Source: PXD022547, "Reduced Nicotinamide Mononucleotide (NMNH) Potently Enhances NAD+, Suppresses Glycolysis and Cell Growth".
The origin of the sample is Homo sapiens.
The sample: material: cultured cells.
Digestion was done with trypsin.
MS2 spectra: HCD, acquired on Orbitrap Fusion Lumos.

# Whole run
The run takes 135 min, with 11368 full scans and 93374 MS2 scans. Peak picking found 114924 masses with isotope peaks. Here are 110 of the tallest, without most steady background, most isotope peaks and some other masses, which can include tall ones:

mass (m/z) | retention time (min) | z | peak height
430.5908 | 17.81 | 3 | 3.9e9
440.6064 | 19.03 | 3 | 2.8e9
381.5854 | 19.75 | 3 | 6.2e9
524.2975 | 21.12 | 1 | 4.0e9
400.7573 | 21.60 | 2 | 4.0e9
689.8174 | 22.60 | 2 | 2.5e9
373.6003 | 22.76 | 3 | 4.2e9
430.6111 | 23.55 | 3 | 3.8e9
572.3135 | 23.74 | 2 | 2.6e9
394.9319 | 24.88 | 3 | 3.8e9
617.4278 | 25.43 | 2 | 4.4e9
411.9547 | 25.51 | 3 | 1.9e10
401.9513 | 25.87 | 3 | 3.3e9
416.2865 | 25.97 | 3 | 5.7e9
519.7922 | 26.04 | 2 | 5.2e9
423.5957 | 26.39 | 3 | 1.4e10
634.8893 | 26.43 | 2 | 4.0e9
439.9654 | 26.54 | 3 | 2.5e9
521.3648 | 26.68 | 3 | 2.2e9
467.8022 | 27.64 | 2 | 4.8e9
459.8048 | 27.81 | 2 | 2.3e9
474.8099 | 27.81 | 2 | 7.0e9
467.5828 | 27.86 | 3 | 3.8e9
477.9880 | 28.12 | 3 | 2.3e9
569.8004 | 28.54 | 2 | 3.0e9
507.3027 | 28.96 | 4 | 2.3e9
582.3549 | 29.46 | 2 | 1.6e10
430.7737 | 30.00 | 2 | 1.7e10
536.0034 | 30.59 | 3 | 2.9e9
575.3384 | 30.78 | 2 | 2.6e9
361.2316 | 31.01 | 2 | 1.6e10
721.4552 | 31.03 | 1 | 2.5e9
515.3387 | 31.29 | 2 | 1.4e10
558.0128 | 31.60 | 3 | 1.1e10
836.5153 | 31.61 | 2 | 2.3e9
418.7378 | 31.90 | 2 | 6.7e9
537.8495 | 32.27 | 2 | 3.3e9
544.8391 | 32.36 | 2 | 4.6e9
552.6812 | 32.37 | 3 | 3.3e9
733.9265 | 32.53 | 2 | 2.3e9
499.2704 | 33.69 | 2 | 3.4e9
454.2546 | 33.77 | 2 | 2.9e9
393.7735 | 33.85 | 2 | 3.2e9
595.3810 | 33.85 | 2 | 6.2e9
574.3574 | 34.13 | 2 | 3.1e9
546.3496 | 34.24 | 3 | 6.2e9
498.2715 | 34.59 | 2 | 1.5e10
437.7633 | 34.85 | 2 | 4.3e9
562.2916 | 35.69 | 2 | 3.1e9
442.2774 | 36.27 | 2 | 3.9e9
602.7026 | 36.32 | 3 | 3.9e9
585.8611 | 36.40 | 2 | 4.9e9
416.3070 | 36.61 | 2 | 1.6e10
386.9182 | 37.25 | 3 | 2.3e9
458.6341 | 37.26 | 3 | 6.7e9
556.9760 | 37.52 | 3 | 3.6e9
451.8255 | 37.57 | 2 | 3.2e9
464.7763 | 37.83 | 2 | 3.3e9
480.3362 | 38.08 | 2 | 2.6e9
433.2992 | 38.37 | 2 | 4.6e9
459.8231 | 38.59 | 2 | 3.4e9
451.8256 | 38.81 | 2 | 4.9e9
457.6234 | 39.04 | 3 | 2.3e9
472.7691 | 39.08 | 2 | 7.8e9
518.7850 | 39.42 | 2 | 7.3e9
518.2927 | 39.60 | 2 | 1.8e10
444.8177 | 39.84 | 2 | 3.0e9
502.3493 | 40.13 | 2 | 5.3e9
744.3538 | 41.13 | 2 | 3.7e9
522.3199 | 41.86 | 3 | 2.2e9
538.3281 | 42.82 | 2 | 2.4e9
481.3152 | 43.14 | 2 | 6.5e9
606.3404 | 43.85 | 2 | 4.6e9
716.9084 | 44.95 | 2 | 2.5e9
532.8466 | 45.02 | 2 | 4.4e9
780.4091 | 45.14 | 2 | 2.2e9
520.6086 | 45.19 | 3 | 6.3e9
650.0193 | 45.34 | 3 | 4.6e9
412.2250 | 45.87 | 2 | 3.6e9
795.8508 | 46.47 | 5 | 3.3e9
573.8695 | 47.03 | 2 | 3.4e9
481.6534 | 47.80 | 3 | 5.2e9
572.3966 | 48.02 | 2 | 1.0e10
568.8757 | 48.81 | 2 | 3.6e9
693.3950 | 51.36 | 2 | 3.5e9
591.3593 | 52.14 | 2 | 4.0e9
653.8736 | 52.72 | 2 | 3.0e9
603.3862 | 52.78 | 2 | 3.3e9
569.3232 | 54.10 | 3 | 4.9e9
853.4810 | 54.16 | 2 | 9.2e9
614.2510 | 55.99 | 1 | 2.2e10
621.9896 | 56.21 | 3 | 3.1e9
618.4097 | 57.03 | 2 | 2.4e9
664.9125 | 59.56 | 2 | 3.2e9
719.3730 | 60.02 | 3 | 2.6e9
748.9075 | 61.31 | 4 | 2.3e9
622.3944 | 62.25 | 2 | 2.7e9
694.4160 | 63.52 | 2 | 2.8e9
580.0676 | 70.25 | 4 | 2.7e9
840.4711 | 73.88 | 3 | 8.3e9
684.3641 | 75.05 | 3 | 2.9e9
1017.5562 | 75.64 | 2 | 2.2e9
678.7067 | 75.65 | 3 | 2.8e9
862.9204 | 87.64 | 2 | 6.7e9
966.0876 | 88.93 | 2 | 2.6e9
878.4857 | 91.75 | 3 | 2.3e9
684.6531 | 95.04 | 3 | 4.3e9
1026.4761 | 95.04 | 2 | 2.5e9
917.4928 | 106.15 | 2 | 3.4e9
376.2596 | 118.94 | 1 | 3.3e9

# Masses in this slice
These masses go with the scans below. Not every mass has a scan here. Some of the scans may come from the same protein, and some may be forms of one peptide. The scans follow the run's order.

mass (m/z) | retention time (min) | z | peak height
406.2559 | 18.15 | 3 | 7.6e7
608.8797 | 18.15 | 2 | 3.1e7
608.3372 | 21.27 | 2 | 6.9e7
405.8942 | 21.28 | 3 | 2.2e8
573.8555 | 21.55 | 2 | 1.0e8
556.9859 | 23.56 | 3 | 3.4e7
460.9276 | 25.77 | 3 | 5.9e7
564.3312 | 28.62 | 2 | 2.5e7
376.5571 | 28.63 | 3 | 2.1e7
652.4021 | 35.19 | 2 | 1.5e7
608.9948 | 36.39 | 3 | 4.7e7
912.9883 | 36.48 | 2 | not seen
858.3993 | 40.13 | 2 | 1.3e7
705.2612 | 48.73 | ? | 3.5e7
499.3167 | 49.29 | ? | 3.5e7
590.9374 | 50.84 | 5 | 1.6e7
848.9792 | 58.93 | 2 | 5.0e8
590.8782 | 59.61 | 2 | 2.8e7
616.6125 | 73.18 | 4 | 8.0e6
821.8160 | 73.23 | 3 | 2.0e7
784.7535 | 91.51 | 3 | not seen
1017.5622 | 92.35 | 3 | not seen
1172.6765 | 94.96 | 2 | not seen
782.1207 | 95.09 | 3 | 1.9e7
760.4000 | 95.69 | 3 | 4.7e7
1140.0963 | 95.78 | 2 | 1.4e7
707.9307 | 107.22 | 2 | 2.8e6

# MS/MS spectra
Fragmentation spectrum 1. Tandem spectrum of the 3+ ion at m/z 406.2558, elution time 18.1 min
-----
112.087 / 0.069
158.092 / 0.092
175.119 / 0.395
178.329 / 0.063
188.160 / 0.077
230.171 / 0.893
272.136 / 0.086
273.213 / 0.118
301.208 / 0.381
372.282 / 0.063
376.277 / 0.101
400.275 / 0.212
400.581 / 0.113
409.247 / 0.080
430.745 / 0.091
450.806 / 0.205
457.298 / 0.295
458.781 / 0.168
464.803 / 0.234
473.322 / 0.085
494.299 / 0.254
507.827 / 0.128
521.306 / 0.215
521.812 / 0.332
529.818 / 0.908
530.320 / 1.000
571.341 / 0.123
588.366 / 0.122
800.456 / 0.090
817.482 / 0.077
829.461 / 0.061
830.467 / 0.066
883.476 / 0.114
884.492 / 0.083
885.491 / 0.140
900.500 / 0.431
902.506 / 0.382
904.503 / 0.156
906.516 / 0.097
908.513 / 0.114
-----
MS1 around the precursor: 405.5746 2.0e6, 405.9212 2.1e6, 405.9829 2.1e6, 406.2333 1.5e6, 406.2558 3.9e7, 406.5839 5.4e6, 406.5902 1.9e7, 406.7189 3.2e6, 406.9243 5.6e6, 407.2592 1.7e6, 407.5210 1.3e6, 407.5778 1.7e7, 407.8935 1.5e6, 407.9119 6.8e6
Labelled peaks:
* 175.12 = y1
* 817.48 = y5
* 409.25 = y5++
* 458.78 = y6++
* 301.21 = b1
* 400.28 = b2
* 457.30 = b3
* 571.34 = b4
* 464.80 = b5++
* 158.09 = y1-NH3
* 272.14 = y2-NH3
* 800.46 = y5-NH3
* 273.21 = a1
* 372.28 = a2
* 400.58 = prec-NH3+++
* 112.09 = Imm-R-NH3
* 230.17 = tag ion
Sequence: [TMT6plex]-AVGNK[TMT6plex]NR
Certainty: very strong, 99%
Source protein: ATP-dependent RNA helicase A (DHX9, Q08211)

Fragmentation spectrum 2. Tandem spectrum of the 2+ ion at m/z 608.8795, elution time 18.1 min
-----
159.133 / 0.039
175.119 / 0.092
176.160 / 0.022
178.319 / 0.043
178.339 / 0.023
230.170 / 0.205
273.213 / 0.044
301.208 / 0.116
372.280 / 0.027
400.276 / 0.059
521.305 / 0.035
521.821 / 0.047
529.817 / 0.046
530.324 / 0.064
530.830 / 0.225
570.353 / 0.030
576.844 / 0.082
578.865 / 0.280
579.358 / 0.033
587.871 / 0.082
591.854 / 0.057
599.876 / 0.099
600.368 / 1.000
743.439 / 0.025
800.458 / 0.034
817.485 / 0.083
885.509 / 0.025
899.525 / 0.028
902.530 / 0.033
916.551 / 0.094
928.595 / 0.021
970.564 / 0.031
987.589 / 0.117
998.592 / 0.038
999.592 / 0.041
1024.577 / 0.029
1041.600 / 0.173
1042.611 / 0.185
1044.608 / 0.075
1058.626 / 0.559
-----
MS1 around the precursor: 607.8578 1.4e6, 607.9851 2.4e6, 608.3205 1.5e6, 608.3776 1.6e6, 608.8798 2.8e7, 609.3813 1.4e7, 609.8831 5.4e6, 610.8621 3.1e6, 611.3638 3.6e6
Same neutral mass as scan 1, in a different charge state and at about the same time. The peaks in common include that scan's b1, b2, y1 and y5.
Labelled peaks:
* 175.12 = y1
* 817.49 = y5
* 916.55 = y6
* 301.21 = b1
* 400.28 = b2
* 928.60 = b5
* 521.82 = b6++
* 743.44 = y4-NH3
* 800.46 = y5-NH3
* 899.53 = y6-NH3
* 273.21 = a1
* 372.28 = a2
* 599.88 = prec-H2O++
* 600.37 = prec-NH3++
* 230.17 = tag ion
Sequence: [TMT6plex]-AVGNK[TMT6plex]NR
Certainty: very strong, 98%
Source protein: ATP-dependent RNA helicase A (DHX9, Q08211)

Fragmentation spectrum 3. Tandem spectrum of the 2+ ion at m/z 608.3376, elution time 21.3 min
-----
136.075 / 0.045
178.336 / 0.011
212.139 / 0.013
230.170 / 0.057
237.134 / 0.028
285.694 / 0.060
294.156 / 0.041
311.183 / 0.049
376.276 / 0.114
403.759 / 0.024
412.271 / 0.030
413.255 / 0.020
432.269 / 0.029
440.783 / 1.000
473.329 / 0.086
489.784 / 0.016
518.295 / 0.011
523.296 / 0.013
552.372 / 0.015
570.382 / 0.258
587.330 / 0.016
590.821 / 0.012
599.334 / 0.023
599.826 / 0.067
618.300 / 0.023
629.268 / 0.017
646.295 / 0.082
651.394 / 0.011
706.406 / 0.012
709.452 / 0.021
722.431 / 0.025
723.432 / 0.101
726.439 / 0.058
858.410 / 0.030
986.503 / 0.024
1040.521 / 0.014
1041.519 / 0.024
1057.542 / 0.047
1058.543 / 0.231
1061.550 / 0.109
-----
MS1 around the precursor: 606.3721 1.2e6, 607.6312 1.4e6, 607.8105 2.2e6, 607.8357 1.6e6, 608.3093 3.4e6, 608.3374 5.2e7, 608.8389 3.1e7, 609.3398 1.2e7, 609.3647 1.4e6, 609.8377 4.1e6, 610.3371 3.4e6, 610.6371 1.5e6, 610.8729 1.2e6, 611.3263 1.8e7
Labelled peaks:
* 376.28 = y1
* 473.33 = y2
* 570.38 = y3
* 412.27 = y5++
* 440.78 = y6++
* 646.30 = b6
* 552.37 = y3-H2O
* 709.45 = y4-NH3
* 403.76 = y5-NH3++
* 432.27 = y6-NH3++
* 489.78 = y7-NH3++
* 518.30 = y8-NH3++
* 629.27 = b6-NH3
* 618.30 = a6
* 599.33 = prec-H2O++
* 599.83 = prec-NH3++
* 311.18 = int GPR
* 136.08 = Imm-Y
* 230.17 = tag ion
Sequence: YGDGPRPPK[TMT6plex]
Certainty: very strong, 99%
Source protein: ATP-dependent RNA helicase A (DHX9, Q08211)

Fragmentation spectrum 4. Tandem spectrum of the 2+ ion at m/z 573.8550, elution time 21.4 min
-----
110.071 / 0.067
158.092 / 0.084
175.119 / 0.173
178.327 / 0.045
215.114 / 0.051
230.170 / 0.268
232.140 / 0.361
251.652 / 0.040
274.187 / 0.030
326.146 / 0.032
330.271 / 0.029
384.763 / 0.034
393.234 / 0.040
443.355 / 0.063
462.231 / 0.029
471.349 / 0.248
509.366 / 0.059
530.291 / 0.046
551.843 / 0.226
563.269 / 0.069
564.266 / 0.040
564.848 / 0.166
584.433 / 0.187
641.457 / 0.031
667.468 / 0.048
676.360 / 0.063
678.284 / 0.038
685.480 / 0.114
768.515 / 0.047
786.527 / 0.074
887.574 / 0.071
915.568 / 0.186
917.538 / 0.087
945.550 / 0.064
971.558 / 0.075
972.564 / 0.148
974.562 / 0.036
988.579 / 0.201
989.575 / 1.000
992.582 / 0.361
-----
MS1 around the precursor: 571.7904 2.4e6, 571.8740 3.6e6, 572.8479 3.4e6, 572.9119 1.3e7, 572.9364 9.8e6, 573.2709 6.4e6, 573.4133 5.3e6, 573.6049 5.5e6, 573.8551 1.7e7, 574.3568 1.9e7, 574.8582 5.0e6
Labelled peaks:
* 175.12 = y1
* 232.14 = y2
* 462.23 = y4
* 676.36 = y6
* 471.35 = b2
* 584.43 = b3
* 685.48 = b4
* 786.53 = b5
* 915.57 = b6
* 158.09 = y1-NH3
* 215.11 = y2-NH3
* 667.47 = b4-H2O
* 768.52 = b5-H2O
* 384.76 = b5-H2O++
* 330.27 = a1
* 443.36 = a2
* 887.57 = a6
* 564.85 = prec-H2O++
* 230.17 = tag ion
Sequence: [TMT6plex]-KILTTEGR
Certainty: moderate, 65%
Could also be: K[TMT6plex]ILTTEGR, very weak, 25%
The fragments leave the site open.
Source protein: ATP-dependent RNA helicase A (DHX9, Q08211)

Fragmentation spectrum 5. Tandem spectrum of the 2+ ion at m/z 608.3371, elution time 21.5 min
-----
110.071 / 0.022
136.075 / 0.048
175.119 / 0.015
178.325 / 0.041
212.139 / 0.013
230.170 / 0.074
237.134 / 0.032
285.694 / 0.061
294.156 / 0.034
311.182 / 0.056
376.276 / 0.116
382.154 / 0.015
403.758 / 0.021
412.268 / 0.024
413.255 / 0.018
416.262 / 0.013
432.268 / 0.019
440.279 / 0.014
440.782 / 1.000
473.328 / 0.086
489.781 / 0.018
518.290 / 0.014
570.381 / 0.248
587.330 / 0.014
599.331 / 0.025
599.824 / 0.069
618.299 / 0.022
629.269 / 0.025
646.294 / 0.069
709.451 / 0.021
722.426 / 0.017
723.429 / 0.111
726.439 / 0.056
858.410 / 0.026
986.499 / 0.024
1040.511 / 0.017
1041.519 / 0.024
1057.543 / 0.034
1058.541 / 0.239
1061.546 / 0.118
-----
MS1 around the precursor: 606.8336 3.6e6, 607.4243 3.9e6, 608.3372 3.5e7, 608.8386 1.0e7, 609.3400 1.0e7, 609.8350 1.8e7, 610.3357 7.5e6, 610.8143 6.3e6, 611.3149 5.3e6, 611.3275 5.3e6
Same precursor as scan 3 and at about the same time. Recurring here: scan 3's b6, y1, y2, y3, y5++ and y6++.
Labelled peaks:
* 376.28 = y1
* 473.33 = y2
* 570.38 = y3
* 412.27 = y5++
* 440.78 = y6++
* 646.29 = b6
* 709.45 = y4-NH3
* 403.76 = y5-NH3++
* 432.27 = y6-NH3++
* 489.78 = y7-NH3++
* 518.29 = y8-NH3++
* 629.27 = b6-NH3
* 618.30 = a6
* 599.33 = prec-H2O++
* 599.82 = prec-NH3++
* 311.18 = int GPR
* 136.08 = Imm-Y
* 230.17 = tag ion
Sequence: YGDGPRPPK[TMT6plex]
Certainty: very strong, 99%
Source protein: ATP-dependent RNA helicase A (DHX9, Q08211)

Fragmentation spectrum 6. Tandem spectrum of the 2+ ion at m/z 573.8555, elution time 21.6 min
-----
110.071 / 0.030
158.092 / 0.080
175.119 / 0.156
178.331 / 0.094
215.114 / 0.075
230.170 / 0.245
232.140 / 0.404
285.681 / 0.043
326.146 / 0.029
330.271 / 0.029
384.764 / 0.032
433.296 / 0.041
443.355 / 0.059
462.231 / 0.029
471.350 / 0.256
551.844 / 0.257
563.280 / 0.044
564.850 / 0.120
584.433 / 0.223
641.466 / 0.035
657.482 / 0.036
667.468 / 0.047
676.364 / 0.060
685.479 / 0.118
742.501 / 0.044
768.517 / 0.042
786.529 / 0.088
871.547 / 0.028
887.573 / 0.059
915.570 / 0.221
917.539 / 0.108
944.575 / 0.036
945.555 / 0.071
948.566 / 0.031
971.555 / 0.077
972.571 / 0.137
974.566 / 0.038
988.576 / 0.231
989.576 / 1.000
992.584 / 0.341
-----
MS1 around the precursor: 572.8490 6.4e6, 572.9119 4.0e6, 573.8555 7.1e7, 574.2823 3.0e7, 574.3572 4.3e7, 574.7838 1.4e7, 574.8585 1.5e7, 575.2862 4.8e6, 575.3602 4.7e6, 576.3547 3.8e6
Labelled peaks:
* 175.12 = y1
* 232.14 = y2
* 462.23 = y4
* 563.28 = y5
* 676.36 = y6
* 471.35 = b2
* 584.43 = b3
* 685.48 = b4
* 786.53 = b5
* 915.57 = b6
* 158.09 = y1-NH3
* 215.11 = y2-NH3
* 667.47 = b4-H2O
* 768.52 = b5-H2O
* 384.76 = b5-H2O++
* 330.27 = a1
* 443.36 = a2
* 657.48 = a4
* 887.57 = a6
* 564.85 = prec-H2O++
* 230.17 = tag ion
Sequence: [TMT6plex]-KILTTEGR
Certainty: weak, 55%
Could also be: K[TMT6plex]ILTTEGR, very weak, 30%; something else, very weak, 15%
The fragments leave the site open.
Source protein: ATP-dependent RNA helicase A (DHX9, Q08211)

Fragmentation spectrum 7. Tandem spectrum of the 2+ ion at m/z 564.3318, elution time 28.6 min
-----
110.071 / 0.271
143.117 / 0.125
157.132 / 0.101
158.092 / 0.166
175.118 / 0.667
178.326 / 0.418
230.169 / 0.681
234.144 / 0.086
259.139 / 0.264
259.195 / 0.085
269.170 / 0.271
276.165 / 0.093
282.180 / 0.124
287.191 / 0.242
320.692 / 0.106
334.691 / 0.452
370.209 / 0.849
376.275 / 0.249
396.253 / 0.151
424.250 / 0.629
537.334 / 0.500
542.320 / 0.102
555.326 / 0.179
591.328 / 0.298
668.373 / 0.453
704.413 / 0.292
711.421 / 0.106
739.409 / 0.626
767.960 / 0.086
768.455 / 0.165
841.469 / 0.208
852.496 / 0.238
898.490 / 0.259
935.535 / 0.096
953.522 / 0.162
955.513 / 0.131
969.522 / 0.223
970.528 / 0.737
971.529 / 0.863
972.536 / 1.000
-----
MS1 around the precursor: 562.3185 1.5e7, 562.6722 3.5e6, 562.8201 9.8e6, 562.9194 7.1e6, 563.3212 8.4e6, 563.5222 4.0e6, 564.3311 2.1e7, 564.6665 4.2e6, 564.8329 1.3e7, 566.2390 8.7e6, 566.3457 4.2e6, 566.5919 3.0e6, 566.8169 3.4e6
Labelled peaks:
* 175.12 = y1
* 276.17 = y2
* 591.33 = y5
* 704.41 = y6
* 841.47 = y7
* 287.19 = b1
* 424.25 = b2
* 537.33 = b3
* 668.37 = b4
* 334.69 = b4++
* 739.41 = b5
* 370.21 = b5++
* 852.50 = b6
* 158.09 = y1-NH3
* 259.14 = y2-NH3
* 935.54 = b7-H2O
* 259.20 = a1
* 396.25 = a2
* 711.42 = a5
* 555.33 = prec-H2O++
* 110.07 = Imm-H
* 230.17 = tag ion
Sequence: [TMT6plex]-GHLMAITR
Certainty: very strong, 99%
Source protein: DNA-directed RNA polymerase II subunit RPB1 (POLR2A, P24928)

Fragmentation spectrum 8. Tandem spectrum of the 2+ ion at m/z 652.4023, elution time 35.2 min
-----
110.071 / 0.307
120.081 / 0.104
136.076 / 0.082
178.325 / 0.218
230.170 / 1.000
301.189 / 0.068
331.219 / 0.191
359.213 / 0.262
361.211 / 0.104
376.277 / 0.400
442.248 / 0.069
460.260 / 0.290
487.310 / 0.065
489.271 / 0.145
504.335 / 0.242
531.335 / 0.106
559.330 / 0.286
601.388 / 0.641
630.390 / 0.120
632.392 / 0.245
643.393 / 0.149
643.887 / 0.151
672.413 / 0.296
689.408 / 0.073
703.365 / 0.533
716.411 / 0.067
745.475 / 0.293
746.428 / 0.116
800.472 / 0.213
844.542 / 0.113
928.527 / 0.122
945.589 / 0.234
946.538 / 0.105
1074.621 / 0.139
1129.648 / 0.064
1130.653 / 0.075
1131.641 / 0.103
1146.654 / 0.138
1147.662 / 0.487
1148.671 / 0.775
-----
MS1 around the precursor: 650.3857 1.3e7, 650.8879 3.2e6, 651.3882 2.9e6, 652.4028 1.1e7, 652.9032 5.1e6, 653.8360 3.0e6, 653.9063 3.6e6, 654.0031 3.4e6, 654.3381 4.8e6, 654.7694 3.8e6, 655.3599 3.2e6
Labelled peaks:
* 376.28 = y1
* 504.34 = y2
* 632.39 = y3
* 745.48 = y4
* 844.54 = y5
* 945.59 = y6
* 359.21 = b1
* 460.26 = b2
* 559.33 = b3
* 672.41 = b4
* 800.47 = b5
* 928.53 = b6
* 487.31 = y2-NH3
* 442.25 = b2-H2O
* 331.22 = a1
* 531.34 = a3
* 643.39 = prec-H2O++
* 643.89 = prec-NH3++
* 230.17 = tag ion
Sequence: [TMT6plex]-ETVLQQK[TMT6plex]
Certainty: very strong, 99%
Source protein: Neuronal pentraxin-1 (NPTX1, Q15818)

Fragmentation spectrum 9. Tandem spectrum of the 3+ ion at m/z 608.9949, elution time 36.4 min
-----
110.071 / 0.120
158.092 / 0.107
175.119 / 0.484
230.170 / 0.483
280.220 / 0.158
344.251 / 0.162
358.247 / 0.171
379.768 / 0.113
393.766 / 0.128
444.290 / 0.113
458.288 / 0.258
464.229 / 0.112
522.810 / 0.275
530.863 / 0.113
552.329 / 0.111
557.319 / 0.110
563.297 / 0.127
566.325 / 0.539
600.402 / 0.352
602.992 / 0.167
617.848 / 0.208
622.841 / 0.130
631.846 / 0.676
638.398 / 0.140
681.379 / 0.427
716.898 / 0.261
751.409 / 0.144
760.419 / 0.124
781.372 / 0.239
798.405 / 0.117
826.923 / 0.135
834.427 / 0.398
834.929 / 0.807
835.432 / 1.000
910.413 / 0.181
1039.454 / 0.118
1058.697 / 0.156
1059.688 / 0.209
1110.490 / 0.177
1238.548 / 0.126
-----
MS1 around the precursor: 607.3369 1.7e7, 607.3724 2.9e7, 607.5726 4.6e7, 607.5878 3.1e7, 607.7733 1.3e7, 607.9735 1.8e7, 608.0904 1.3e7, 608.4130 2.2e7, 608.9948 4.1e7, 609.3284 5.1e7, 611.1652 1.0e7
Labelled peaks:
* 175.12 = y1
* 464.23 = y4
* 563.30 = y5
* 781.37 = y7
* 910.41 = y8
* 1039.45 = y9
* 1110.49 = y10
* 1238.55 = y11
* 358.25 = b2++
* 393.77 = b3++
* 458.29 = b4++
* 522.81 = b5++
* 566.33 = b6++
* 631.85 = b7++
* 681.38 = b8++
* 716.90 = b9++
* 760.42 = b10++
* 158.09 = y1-NH3
* 557.32 = b6-H2O++
* 622.84 = b7-H2O++
* 751.41 = b10-H2O++
* 602.99 = prec-H2O+++
* 230.17 = tag ion
Sequence: [TMT6plex]-K[TMT6plex]QAEESMVASMR
Certainty: very strong, 99%
Source protein: ADP-ribosylation factor GTPase-activating protein 2 (ARFGAP2, Q8N6H7)

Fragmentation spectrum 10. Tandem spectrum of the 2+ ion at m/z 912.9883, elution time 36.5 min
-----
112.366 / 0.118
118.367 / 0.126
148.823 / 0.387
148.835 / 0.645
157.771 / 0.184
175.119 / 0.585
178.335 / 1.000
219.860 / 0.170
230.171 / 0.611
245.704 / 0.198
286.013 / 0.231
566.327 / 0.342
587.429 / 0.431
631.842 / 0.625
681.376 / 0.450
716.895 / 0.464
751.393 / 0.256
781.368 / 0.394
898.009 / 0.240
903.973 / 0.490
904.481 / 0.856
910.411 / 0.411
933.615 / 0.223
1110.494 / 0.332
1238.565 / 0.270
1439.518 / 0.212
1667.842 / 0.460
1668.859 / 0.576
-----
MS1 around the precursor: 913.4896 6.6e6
Same neutral mass as scan 9, in a different charge state and at about the same time. Shared peaks include that scan's b7++, b8++, b9++, y1, y7, y8, y10 and y11.
Labelled peaks:
* 175.12 = y1
* 781.37 = y7
* 910.41 = y8
* 1110.49 = y10
* 1238.57 = y11
* 587.43 = b1
* 566.33 = b6++
* 631.84 = b7++
* 681.38 = b8++
* 716.90 = b9++
* 903.97 = prec-H2O++
* 904.48 = prec-NH3++
* 230.17 = tag ion
Sequence: [TMT6plex]-K[TMT6plex]QAEESMVASMR
Certainty: very strong, 99%
Source protein: ADP-ribosylation factor GTPase-activating protein 2 (ARFGAP2, Q8N6H7)

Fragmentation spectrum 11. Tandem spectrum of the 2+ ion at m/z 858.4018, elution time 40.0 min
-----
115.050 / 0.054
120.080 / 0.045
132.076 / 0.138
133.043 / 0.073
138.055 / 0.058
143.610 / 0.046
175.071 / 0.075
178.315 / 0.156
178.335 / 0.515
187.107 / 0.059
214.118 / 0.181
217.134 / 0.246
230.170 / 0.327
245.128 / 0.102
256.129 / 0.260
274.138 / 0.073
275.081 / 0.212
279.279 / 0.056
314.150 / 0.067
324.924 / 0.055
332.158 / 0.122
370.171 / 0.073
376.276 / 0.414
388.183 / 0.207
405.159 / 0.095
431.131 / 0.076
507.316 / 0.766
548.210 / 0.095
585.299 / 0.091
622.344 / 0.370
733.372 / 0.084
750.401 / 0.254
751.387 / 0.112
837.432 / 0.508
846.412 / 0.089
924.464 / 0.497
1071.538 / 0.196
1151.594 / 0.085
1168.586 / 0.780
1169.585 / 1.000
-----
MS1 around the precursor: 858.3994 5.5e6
Labelled peaks:
* 376.28 = y1
* 507.32 = y2
* 622.34 = y3
* 750.40 = y4
* 837.43 = y5
* 924.46 = y6
* 1071.54 = y7
* 1168.59 = y8
* 175.07 = b2
* 274.14 = b3
* 388.18 = b4
* 548.21 = b5
* 733.37 = y4-NH3
* 256.13 = b3-H2O
* 370.17 = b4-H2O
* 187.11 = int SV
* 214.12 = int VN
* 217.13 = int PF-CO
* 245.13 = int PF
* 275.08 = int NC[Carbamidomethyl]
* 314.15 = int PFS-H2O
* 332.16 = int PFS
* 405.16 = int C[Carbamidomethyl]PF
* 120.08 = Imm-F
* 133.04 = Imm-C(cam)
* 230.17 = tag ion
* 1169.59 = y8 13C
Sequence: SSVNC[Carbamidomethyl]PFSSQDMK[TMT6plex]
Certainty: very strong, 99%
Source protein: ATP-dependent RNA helicase A (DHX9, Q08211)

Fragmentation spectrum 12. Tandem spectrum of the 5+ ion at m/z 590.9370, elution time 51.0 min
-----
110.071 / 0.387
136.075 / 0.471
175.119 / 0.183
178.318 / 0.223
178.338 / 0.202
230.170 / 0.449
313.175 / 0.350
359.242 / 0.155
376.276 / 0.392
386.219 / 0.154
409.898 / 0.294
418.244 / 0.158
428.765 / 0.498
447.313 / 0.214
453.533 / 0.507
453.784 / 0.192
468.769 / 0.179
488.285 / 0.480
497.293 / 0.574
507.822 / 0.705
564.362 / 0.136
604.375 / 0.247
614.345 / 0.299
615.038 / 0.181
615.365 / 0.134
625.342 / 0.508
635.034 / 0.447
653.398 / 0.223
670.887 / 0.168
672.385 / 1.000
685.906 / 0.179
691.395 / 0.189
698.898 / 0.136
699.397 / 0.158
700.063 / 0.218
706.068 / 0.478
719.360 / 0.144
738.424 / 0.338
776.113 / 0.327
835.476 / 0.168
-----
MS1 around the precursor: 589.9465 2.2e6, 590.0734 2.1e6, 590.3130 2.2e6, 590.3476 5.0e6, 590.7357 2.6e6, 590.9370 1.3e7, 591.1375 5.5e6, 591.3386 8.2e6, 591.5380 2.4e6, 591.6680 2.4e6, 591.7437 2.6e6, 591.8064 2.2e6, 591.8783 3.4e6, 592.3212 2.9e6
Labelled peaks:
* 175.12 = y1
* 359.24 = y3
* 488.29 = y4
* 625.34 = y5
* 313.18 = y5++
* 738.42 = y6
* 835.48 = y7
* 418.24 = y7++
* 468.77 = y8++
* 507.82 = b6++
* 564.36 = b7++
* 685.91 = b9++
* 615.04 = b11+++
* 672.39 = b13+++
* 706.07 = b14+++
* 776.11 = b16+++
* 110.07 = Imm-H
* 230.17 = tag ion
Sequence: [TMT6plex]-AGAK[TMT6plex]LDIQDK[TMT6plex]DGDTPLHEALR
Certainty: very strong, 99%
Source protein: E3 ubiquitin-protein ligase MIB1 (MIB1, Q86YT6)

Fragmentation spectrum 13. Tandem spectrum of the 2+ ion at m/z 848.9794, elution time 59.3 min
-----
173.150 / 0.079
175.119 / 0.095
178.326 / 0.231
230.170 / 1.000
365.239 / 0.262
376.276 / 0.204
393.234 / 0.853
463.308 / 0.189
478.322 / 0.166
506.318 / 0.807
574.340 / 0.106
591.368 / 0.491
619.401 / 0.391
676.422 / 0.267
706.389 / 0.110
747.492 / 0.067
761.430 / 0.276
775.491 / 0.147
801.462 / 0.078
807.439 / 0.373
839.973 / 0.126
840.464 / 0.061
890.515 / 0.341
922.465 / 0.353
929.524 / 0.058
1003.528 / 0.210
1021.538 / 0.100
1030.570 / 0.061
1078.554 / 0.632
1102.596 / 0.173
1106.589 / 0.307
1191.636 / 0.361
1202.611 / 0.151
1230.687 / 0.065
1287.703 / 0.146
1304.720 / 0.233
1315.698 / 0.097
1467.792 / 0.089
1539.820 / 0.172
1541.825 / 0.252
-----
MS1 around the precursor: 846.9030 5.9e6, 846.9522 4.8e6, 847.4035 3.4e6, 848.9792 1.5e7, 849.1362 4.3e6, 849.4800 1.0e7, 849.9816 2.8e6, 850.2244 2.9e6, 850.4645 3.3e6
Labelled peaks:
* 376.28 = y1
* 890.52 = y6
* 1304.72 = y10
* 393.23 = b1
* 807.44 = b5
* 1287.70 = y10-NH3
* 365.24 = a1
* 839.97 = prec-H2O++
* 840.46 = prec-NH3++
* 230.17 = tag ion
Sequence: [TMT6plex]-YDVISVQGTEK[TMT6plex]
Certainty: very weak, 15%
Could also be: [TMT6plex]-YIPNISMC[Carbamidomethyl]LK[TMT6plex], very weak, 15%; something else, moderate, 70%
Different peptides fit this precursor.
Source protein: KRAB-A domain-containing protein 2 (KRBA2, Q6ZNG9), if the peptide is right

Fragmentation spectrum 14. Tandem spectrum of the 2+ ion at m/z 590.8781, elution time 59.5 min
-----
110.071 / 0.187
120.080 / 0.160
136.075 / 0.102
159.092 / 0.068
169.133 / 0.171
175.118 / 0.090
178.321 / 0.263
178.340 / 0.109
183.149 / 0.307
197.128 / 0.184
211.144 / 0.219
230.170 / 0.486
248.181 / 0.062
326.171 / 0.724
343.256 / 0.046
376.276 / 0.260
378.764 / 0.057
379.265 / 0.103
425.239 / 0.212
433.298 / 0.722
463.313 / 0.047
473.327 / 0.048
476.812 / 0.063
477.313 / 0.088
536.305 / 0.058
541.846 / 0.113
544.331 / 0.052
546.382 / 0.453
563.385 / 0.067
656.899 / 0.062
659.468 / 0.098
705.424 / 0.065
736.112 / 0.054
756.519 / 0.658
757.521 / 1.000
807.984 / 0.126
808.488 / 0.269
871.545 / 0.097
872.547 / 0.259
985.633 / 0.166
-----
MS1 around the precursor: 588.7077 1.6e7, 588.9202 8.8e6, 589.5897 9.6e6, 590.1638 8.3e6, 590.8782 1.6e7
Labelled peaks:
* 376.28 = y1
* 433.30 = y2
* 546.38 = y3
* 659.47 = y4
* 756.52 = y5
* 378.76 = y5++
* 871.55 = y6
* 197.13 = b2
* 425.24 = b4
* 169.13 = a2
* 326.17 = int PLD
* 536.31 = int PLDPL
* 230.17 = tag ion
Sequence: VPLDPLIGK[TMT6plex]
Certainty: very strong, 99%
Source protein: Cytosolic Fe-S cluster assembly factor NUBP1 (NUBP1, P53384)

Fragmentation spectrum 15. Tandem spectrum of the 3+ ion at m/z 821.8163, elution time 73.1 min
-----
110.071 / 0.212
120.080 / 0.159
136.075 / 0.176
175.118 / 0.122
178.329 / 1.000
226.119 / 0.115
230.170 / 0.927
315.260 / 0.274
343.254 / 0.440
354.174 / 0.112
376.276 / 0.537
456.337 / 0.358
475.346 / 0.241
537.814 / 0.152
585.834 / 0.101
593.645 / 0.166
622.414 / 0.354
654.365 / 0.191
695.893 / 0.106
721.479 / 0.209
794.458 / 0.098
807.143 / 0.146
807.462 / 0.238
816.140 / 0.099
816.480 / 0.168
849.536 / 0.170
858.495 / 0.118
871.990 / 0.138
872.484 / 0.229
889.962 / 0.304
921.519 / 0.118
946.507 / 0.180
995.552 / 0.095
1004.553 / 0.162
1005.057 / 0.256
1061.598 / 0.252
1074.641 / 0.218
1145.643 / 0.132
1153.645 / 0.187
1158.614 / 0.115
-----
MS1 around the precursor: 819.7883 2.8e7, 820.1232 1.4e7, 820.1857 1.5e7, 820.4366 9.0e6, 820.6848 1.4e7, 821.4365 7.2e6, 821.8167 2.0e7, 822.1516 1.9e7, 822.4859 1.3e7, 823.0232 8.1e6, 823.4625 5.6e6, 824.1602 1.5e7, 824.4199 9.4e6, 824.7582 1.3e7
Labelled peaks:
* 376.28 = y1
* 475.35 = y2
* 622.41 = y3
* 721.48 = y4
* 849.54 = y5
* 1074.64 = y7
* 1004.55 = y15++
* 343.25 = b1
* 456.34 = b2
* 537.81 = b7++
* 871.99 = b13++
* 921.52 = b14++
* 995.55 = y15-H2O++
* 1158.61 = b8-NH3
* 315.26 = a1
* 816.14 = prec-NH3+++
* 226.12 = int PQ
* 120.08 = Imm-F
* 136.08 = Imm-Y
* 230.17 = tag ion
* 816.48 = prec-NH3+++ 13C
* 872.48 = b13++ 13C
* 1005.06 = y15++ 13C
Sequence: [TMT6plex]-ILPSYRDTITPQQVFVK[TMT6plex]
Certainty: very strong, 99%
Source protein: Protein PALS2 (PALS2, Q9NZW5)

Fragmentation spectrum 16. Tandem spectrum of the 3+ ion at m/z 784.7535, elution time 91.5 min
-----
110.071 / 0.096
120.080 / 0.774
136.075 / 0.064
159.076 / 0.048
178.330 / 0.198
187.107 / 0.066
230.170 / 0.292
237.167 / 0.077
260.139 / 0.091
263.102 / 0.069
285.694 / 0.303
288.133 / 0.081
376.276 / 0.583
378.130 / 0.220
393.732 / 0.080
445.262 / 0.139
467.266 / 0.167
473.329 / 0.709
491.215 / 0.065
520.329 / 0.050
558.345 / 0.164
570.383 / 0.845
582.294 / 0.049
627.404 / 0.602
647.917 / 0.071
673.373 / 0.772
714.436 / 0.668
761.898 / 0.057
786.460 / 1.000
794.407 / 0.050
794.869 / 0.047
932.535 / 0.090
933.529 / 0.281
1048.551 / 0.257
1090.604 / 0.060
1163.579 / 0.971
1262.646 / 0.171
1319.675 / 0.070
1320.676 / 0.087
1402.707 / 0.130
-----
Labelled peaks:
* 376.28 = y1
* 473.33 = y2
* 237.17 = y2++
* 570.38 = y3
* 285.69 = y3++
* 627.40 = y4
* 714.44 = y5
* 932.54 = y7
* 1090.60 = y9
* 445.26 = b2
* 558.35 = b3
* 673.37 = b4
* 786.46 = b5
* 933.53 = b6
* 1048.55 = b7
* 1163.58 = b8
* 1262.65 = b9
* 1319.68 = b10
* 1402.71 = b11-H2O
* 159.08 = int GT
* 263.10 = int FD
* 378.13 = int FDD
* 491.22 = int DLFD
* 120.08 = Imm-F
* 230.17 = tag ion
* 1320.68 = b10 13C
Sequence: [TMT6plex]-SQLDLFDDVGTFASGPPK[TMT6plex]
Certainty: very strong, 99%
Source protein: ADP-ribosylation factor GTPase-activating protein 2 (ARFGAP2, Q8N6H7)

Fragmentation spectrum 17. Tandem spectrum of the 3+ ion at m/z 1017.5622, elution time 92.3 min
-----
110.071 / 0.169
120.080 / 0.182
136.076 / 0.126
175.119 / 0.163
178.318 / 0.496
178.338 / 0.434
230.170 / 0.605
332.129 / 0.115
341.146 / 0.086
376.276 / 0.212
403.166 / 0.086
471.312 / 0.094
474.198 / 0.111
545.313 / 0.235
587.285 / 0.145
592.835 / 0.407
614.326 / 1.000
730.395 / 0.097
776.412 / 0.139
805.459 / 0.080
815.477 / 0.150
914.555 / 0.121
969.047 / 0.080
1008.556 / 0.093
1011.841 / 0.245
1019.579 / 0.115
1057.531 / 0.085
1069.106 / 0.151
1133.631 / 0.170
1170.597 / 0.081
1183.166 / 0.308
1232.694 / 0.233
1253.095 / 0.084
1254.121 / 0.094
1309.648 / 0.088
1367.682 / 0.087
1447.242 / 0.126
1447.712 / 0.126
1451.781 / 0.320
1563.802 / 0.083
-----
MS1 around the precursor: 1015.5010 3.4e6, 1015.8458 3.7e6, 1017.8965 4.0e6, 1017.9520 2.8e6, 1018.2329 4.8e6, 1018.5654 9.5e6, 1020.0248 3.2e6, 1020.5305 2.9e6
Labelled peaks:
* 175.12 = y1
* 614.33 = y5
* 1057.53 = y9
* 1170.60 = y10
* 1451.78 = y13
* 969.05 = y15++
* 1019.58 = y16++
* 1069.11 = y17++
* 1133.63 = y18++
* 1183.17 = y19++
* 1232.69 = y20++
* 403.17 = b4
* 474.20 = b5
* 587.29 = b6
* 332.13 = int AME
* 230.17 = tag ion
Sequence: AAMEALVVEVTK[TMT6plex]QPAIISQLDPVNER
Certainty: very strong, 99%
Source protein: ATP-dependent RNA helicase A (DHX9, Q08211)

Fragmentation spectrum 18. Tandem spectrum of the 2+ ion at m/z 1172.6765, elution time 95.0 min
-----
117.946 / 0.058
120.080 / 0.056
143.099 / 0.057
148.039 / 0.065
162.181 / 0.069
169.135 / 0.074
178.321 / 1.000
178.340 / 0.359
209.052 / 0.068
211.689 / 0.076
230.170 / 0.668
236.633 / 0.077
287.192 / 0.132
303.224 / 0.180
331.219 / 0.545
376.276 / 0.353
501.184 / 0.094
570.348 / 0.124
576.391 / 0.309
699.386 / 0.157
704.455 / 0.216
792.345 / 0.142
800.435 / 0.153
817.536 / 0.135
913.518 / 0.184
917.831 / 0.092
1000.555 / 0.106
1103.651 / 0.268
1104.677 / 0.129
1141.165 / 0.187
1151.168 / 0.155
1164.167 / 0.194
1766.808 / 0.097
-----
Labelled peaks:
* 376.28 = y1
* 576.39 = y3
* 704.46 = y4
* 817.54 = y5
* 1103.65 = y8
* 331.22 = b1
* 570.35 = b4
* 699.39 = b5
* 800.44 = b6
* 913.52 = b7
* 1000.56 = b8
* 303.22 = a1
* 1164.17 = prec-NH3++
* 230.17 = tag ion
Sequence: [TMT6plex]-TPAAETLSQLGQTLQSLK[TMT6plex]
Certainty: very strong, 99%
Source protein: Neuronal pentraxin-1 (NPTX1, Q15818)

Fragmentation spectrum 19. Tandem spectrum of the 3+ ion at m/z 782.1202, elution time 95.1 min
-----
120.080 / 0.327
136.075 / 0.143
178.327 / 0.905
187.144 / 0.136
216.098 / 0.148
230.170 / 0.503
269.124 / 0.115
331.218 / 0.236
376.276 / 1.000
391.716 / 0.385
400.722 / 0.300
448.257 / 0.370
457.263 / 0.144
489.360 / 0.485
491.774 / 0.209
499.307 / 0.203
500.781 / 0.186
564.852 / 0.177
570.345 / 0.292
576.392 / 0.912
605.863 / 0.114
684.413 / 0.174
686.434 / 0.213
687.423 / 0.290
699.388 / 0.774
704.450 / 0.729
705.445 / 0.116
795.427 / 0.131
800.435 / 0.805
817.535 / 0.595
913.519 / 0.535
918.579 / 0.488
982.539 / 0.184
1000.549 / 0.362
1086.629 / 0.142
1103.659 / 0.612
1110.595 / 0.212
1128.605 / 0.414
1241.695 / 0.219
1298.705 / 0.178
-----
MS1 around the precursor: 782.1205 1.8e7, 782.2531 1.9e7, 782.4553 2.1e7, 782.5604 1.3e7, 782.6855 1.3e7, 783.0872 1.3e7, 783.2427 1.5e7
Same neutral mass as scan 18, at another charge and at about the same time. The peaks in common include that scan's b6, b7, b8, y1, y3, y4, y5 and y8.
Labelled peaks:
* 376.28 = y1
* 489.36 = y2
* 576.39 = y3
* 704.45 = y4
* 817.54 = y5
* 918.58 = y6
* 1103.66 = y8
* 331.22 = b1
* 499.31 = b3
* 570.35 = b4
* 699.39 = b5
* 800.44 = b6
* 913.52 = b7
* 1000.55 = b8
* 1128.61 = b9
* 1241.70 = b10
* 1298.71 = b11
* 686.43 = y4-H2O
* 687.42 = y4-NH3
* 1086.63 = y8-NH3
* 982.54 = b8-H2O
* 1110.60 = b9-H2O
* 216.10 = int SQ
* 230.17 = tag ion
Sequence: [TMT6plex]-TPAAETLSQLGQTLQSLK[TMT6plex]
Certainty: very strong, 99%
Source protein: Neuronal pentraxin-1 (NPTX1, Q15818)

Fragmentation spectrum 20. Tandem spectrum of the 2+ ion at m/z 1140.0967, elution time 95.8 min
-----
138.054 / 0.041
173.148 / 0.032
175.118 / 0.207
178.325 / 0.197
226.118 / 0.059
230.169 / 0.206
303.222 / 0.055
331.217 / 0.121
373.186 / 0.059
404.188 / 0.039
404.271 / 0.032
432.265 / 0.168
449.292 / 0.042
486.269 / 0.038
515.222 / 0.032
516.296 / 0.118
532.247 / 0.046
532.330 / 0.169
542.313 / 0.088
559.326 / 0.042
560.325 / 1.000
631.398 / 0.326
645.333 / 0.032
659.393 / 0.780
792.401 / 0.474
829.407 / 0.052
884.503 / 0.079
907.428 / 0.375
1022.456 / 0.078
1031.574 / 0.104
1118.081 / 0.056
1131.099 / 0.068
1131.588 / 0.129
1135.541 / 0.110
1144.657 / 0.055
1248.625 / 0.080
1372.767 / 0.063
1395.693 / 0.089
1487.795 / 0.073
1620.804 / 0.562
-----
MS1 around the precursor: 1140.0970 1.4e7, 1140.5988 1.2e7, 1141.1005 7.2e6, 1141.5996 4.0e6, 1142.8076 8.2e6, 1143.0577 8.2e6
Labelled peaks:
* 175.12 = y1
* 404.19 = y3
* 532.25 = y4
* 645.33 = y5
* 792.40 = y6
* 907.43 = y7
* 1022.46 = y8
* 1135.54 = y9
* 1248.63 = y10
* 1395.69 = y11
* 1620.80 = y13
* 331.22 = b1
* 432.27 = b2
* 560.33 = b3
* 659.39 = b4
* 884.50 = b6
* 1031.57 = b7
* 1144.66 = b8
* 1372.77 = b10
* 1487.80 = b11
* 515.22 = y4-NH3
* 542.31 = b3-H2O
* 303.22 = a1
* 404.27 = a2
* 532.33 = a3
* 631.40 = a4
* 1131.10 = prec-H2O++
* 1131.59 = prec-NH3++
* 226.12 = int PQ
* 373.19 = int PQF
* 486.27 = int PQFI
* 230.17 = tag ion
Sequence: [TMT6plex]-TTQVPQFILDDFIQNDR
Certainty: very strong, 99%
Source protein: ATP-dependent RNA helicase A (DHX9, Q08211)

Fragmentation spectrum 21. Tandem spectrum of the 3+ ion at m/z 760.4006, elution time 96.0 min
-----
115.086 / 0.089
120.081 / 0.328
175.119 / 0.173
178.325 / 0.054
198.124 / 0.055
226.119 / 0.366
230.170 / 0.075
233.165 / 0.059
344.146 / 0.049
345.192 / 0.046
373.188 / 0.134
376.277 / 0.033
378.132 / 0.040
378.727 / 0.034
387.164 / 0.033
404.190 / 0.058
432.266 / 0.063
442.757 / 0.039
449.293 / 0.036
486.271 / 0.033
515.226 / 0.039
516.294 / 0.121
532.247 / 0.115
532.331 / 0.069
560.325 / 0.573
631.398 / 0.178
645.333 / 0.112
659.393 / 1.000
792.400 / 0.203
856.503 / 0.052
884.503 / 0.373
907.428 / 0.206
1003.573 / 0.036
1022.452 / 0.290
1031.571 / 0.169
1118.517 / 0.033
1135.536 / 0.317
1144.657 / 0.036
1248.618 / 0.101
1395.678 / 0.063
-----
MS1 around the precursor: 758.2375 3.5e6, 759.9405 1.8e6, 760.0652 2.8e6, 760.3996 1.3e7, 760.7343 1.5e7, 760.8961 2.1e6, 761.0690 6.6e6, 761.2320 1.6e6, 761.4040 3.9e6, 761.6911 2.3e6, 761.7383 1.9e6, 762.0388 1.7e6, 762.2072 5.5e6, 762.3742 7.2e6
Same neutral mass as scan 20, at another charge and at about the same time. Recurring here: scan 20's y4, y5, y6, y7, y8, y9, y10 and y11.
Labelled peaks:
* 175.12 = y1
* 404.19 = y3
* 532.25 = y4
* 645.33 = y5
* 792.40 = y6
* 907.43 = y7
* 1022.45 = y8
* 1135.54 = y9
* 1248.62 = y10
* 1395.68 = y11
* 432.27 = b2
* 560.33 = b3
* 659.39 = b4
* 884.50 = b6
* 1031.57 = b7
* 1144.66 = b8
* 387.16 = y3-NH3
* 515.23 = y4-NH3
* 1118.52 = y9-NH3
* 532.33 = a3
* 631.40 = a4
* 856.50 = a6
* 1003.57 = a7
* 198.12 = int PQ-CO
* 226.12 = int PQ
* 344.15 = int LDD
* 373.19 = int PQF
* 378.13 = int DDF
* 486.27 = int PQFI
* 120.08 = Imm-F
* 230.17 = tag ion
Sequence: [TMT6plex]-TTQVPQFILDDFIQNDR
Certainty: very strong, 99%
Source protein: ATP-dependent RNA helicase A (DHX9, Q08211)

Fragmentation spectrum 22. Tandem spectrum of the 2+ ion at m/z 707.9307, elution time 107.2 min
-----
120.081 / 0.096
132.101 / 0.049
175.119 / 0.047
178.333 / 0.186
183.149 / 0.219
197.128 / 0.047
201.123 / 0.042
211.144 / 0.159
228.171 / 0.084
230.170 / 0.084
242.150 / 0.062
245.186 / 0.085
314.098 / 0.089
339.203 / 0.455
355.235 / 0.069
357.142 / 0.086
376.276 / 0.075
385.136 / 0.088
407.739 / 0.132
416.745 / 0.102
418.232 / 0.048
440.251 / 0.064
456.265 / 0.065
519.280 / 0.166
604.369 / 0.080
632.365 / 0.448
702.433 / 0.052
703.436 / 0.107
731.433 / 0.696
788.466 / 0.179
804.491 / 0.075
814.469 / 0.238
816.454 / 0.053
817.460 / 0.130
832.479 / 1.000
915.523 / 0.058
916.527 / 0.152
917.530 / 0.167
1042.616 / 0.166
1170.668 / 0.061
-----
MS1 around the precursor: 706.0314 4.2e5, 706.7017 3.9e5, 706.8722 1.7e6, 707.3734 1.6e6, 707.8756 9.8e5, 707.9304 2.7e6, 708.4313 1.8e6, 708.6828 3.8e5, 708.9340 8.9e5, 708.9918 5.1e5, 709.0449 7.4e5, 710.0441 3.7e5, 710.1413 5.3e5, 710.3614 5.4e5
Labelled peaks:
* 132.10 = y1
* 245.19 = y2
* 418.23 = b2
* 519.28 = b3
* 632.37 = b4
* 731.43 = b5
* 832.48 = b6
* 1042.62 = b8
* 1170.67 = b9
* 355.24 = y3-H2O
* 814.47 = b6-H2O
* 604.37 = a4
* 703.44 = a5
* 183.15 = int PL-CO
* 201.12 = int VT
* 211.14 = int PL
* 242.15 = int LQ
* 339.20 = int PLQ
* 440.25 = int TPLQ
* 230.17 = tag ion
Sequence: [TMT6plex]-GMTLVTPLQLL
Certainty: very strong, 99%
Source protein: ATP-dependent RNA helicase A (DHX9, Q08211)

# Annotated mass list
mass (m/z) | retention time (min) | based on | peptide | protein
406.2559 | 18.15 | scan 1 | [TMT6plex]-AVGNK[TMT6plex]NR | DHX9
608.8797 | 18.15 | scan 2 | [TMT6plex]-AVGNK[TMT6plex]NR | DHX9
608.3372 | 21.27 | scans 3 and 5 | YGDGPRPPK[TMT6plex] | DHX9
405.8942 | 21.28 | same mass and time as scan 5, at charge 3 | YGDGPRPPK[TMT6plex] | DHX9
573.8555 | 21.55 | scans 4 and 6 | [TMT6plex]-KILTTEGR (site uncertain) | DHX9
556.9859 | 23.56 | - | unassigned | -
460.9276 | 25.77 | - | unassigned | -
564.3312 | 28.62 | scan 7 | [TMT6plex]-GHLMAITR | POLR2A
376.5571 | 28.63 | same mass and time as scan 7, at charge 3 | [TMT6plex]-GHLMAITR | POLR2A
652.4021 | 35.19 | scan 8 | [TMT6plex]-ETVLQQK[TMT6plex] | NPTX1
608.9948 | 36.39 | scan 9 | [TMT6plex]-K[TMT6plex]QAEESMVASMR | ARFGAP2
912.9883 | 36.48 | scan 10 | [TMT6plex]-K[TMT6plex]QAEESMVASMR | ARFGAP2
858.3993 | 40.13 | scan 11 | SSVNC[Carbamidomethyl]PFSSQDMK[TMT6plex] | DHX9
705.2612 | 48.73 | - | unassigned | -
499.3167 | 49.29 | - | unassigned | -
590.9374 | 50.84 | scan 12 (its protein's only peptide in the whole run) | [TMT6plex]-AGAK[TMT6plex]LDIQDK[TMT6plex]DGDTPLHEALR | MIB1 (rests on one peptide)
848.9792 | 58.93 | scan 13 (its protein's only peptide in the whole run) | [TMT6plex]-YDVISVQGTEK[TMT6plex] (only a guess) | KRBA2, if the peptide is right (rests on one peptide)
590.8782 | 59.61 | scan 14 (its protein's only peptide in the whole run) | VPLDPLIGK[TMT6plex] | NUBP1 (rests on one peptide)
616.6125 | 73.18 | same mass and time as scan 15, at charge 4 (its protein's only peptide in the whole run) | [TMT6plex]-ILPSYRDTITPQQVFVK[TMT6plex] | PALS2 (rests on one peptide)
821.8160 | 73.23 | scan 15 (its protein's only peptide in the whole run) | [TMT6plex]-ILPSYRDTITPQQVFVK[TMT6plex] | PALS2 (rests on one peptide)
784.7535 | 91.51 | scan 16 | [TMT6plex]-SQLDLFDDVGTFASGPPK[TMT6plex] | ARFGAP2
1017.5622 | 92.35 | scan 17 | AAMEALVVEVTK[TMT6plex]QPAIISQLDPVNER | DHX9
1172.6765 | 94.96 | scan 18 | [TMT6plex]-TPAAETLSQLGQTLQSLK[TMT6plex] | NPTX1
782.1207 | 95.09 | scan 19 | [TMT6plex]-TPAAETLSQLGQTLQSLK[TMT6plex] | NPTX1
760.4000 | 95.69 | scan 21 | [TMT6plex]-TTQVPQFILDDFIQNDR | DHX9
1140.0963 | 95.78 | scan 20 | [TMT6plex]-TTQVPQFILDDFIQNDR | DHX9
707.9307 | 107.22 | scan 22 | [TMT6plex]-GMTLVTPLQLL | DHX9

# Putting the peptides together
- Scans 1, 2, 3, 4, 5, 6, 11, 17, 20, 21 and 22: 7 peptides of ATP-dependent RNA helicase A (DHX9, Q08211). These scans cover residues 25-31, 418-434, 1011-1018, 1025-1037, 1058-1068, 1105-1130 and 1155-1163 of its 1270 residues.
- Scans 8, 18 and 19: 2 peptides of Neuronal pentraxin-1 (NPTX1, Q15818). These scans cover residues 63-69 and 124-141 of its 432 residues.
- Scans 9, 10 and 16: 2 peptides of ADP-ribosylation factor GTPase-activating protein 2 (ARFGAP2, Q8N6H7). These scans cover residues 264-275 and 340-357 of its 521 residues.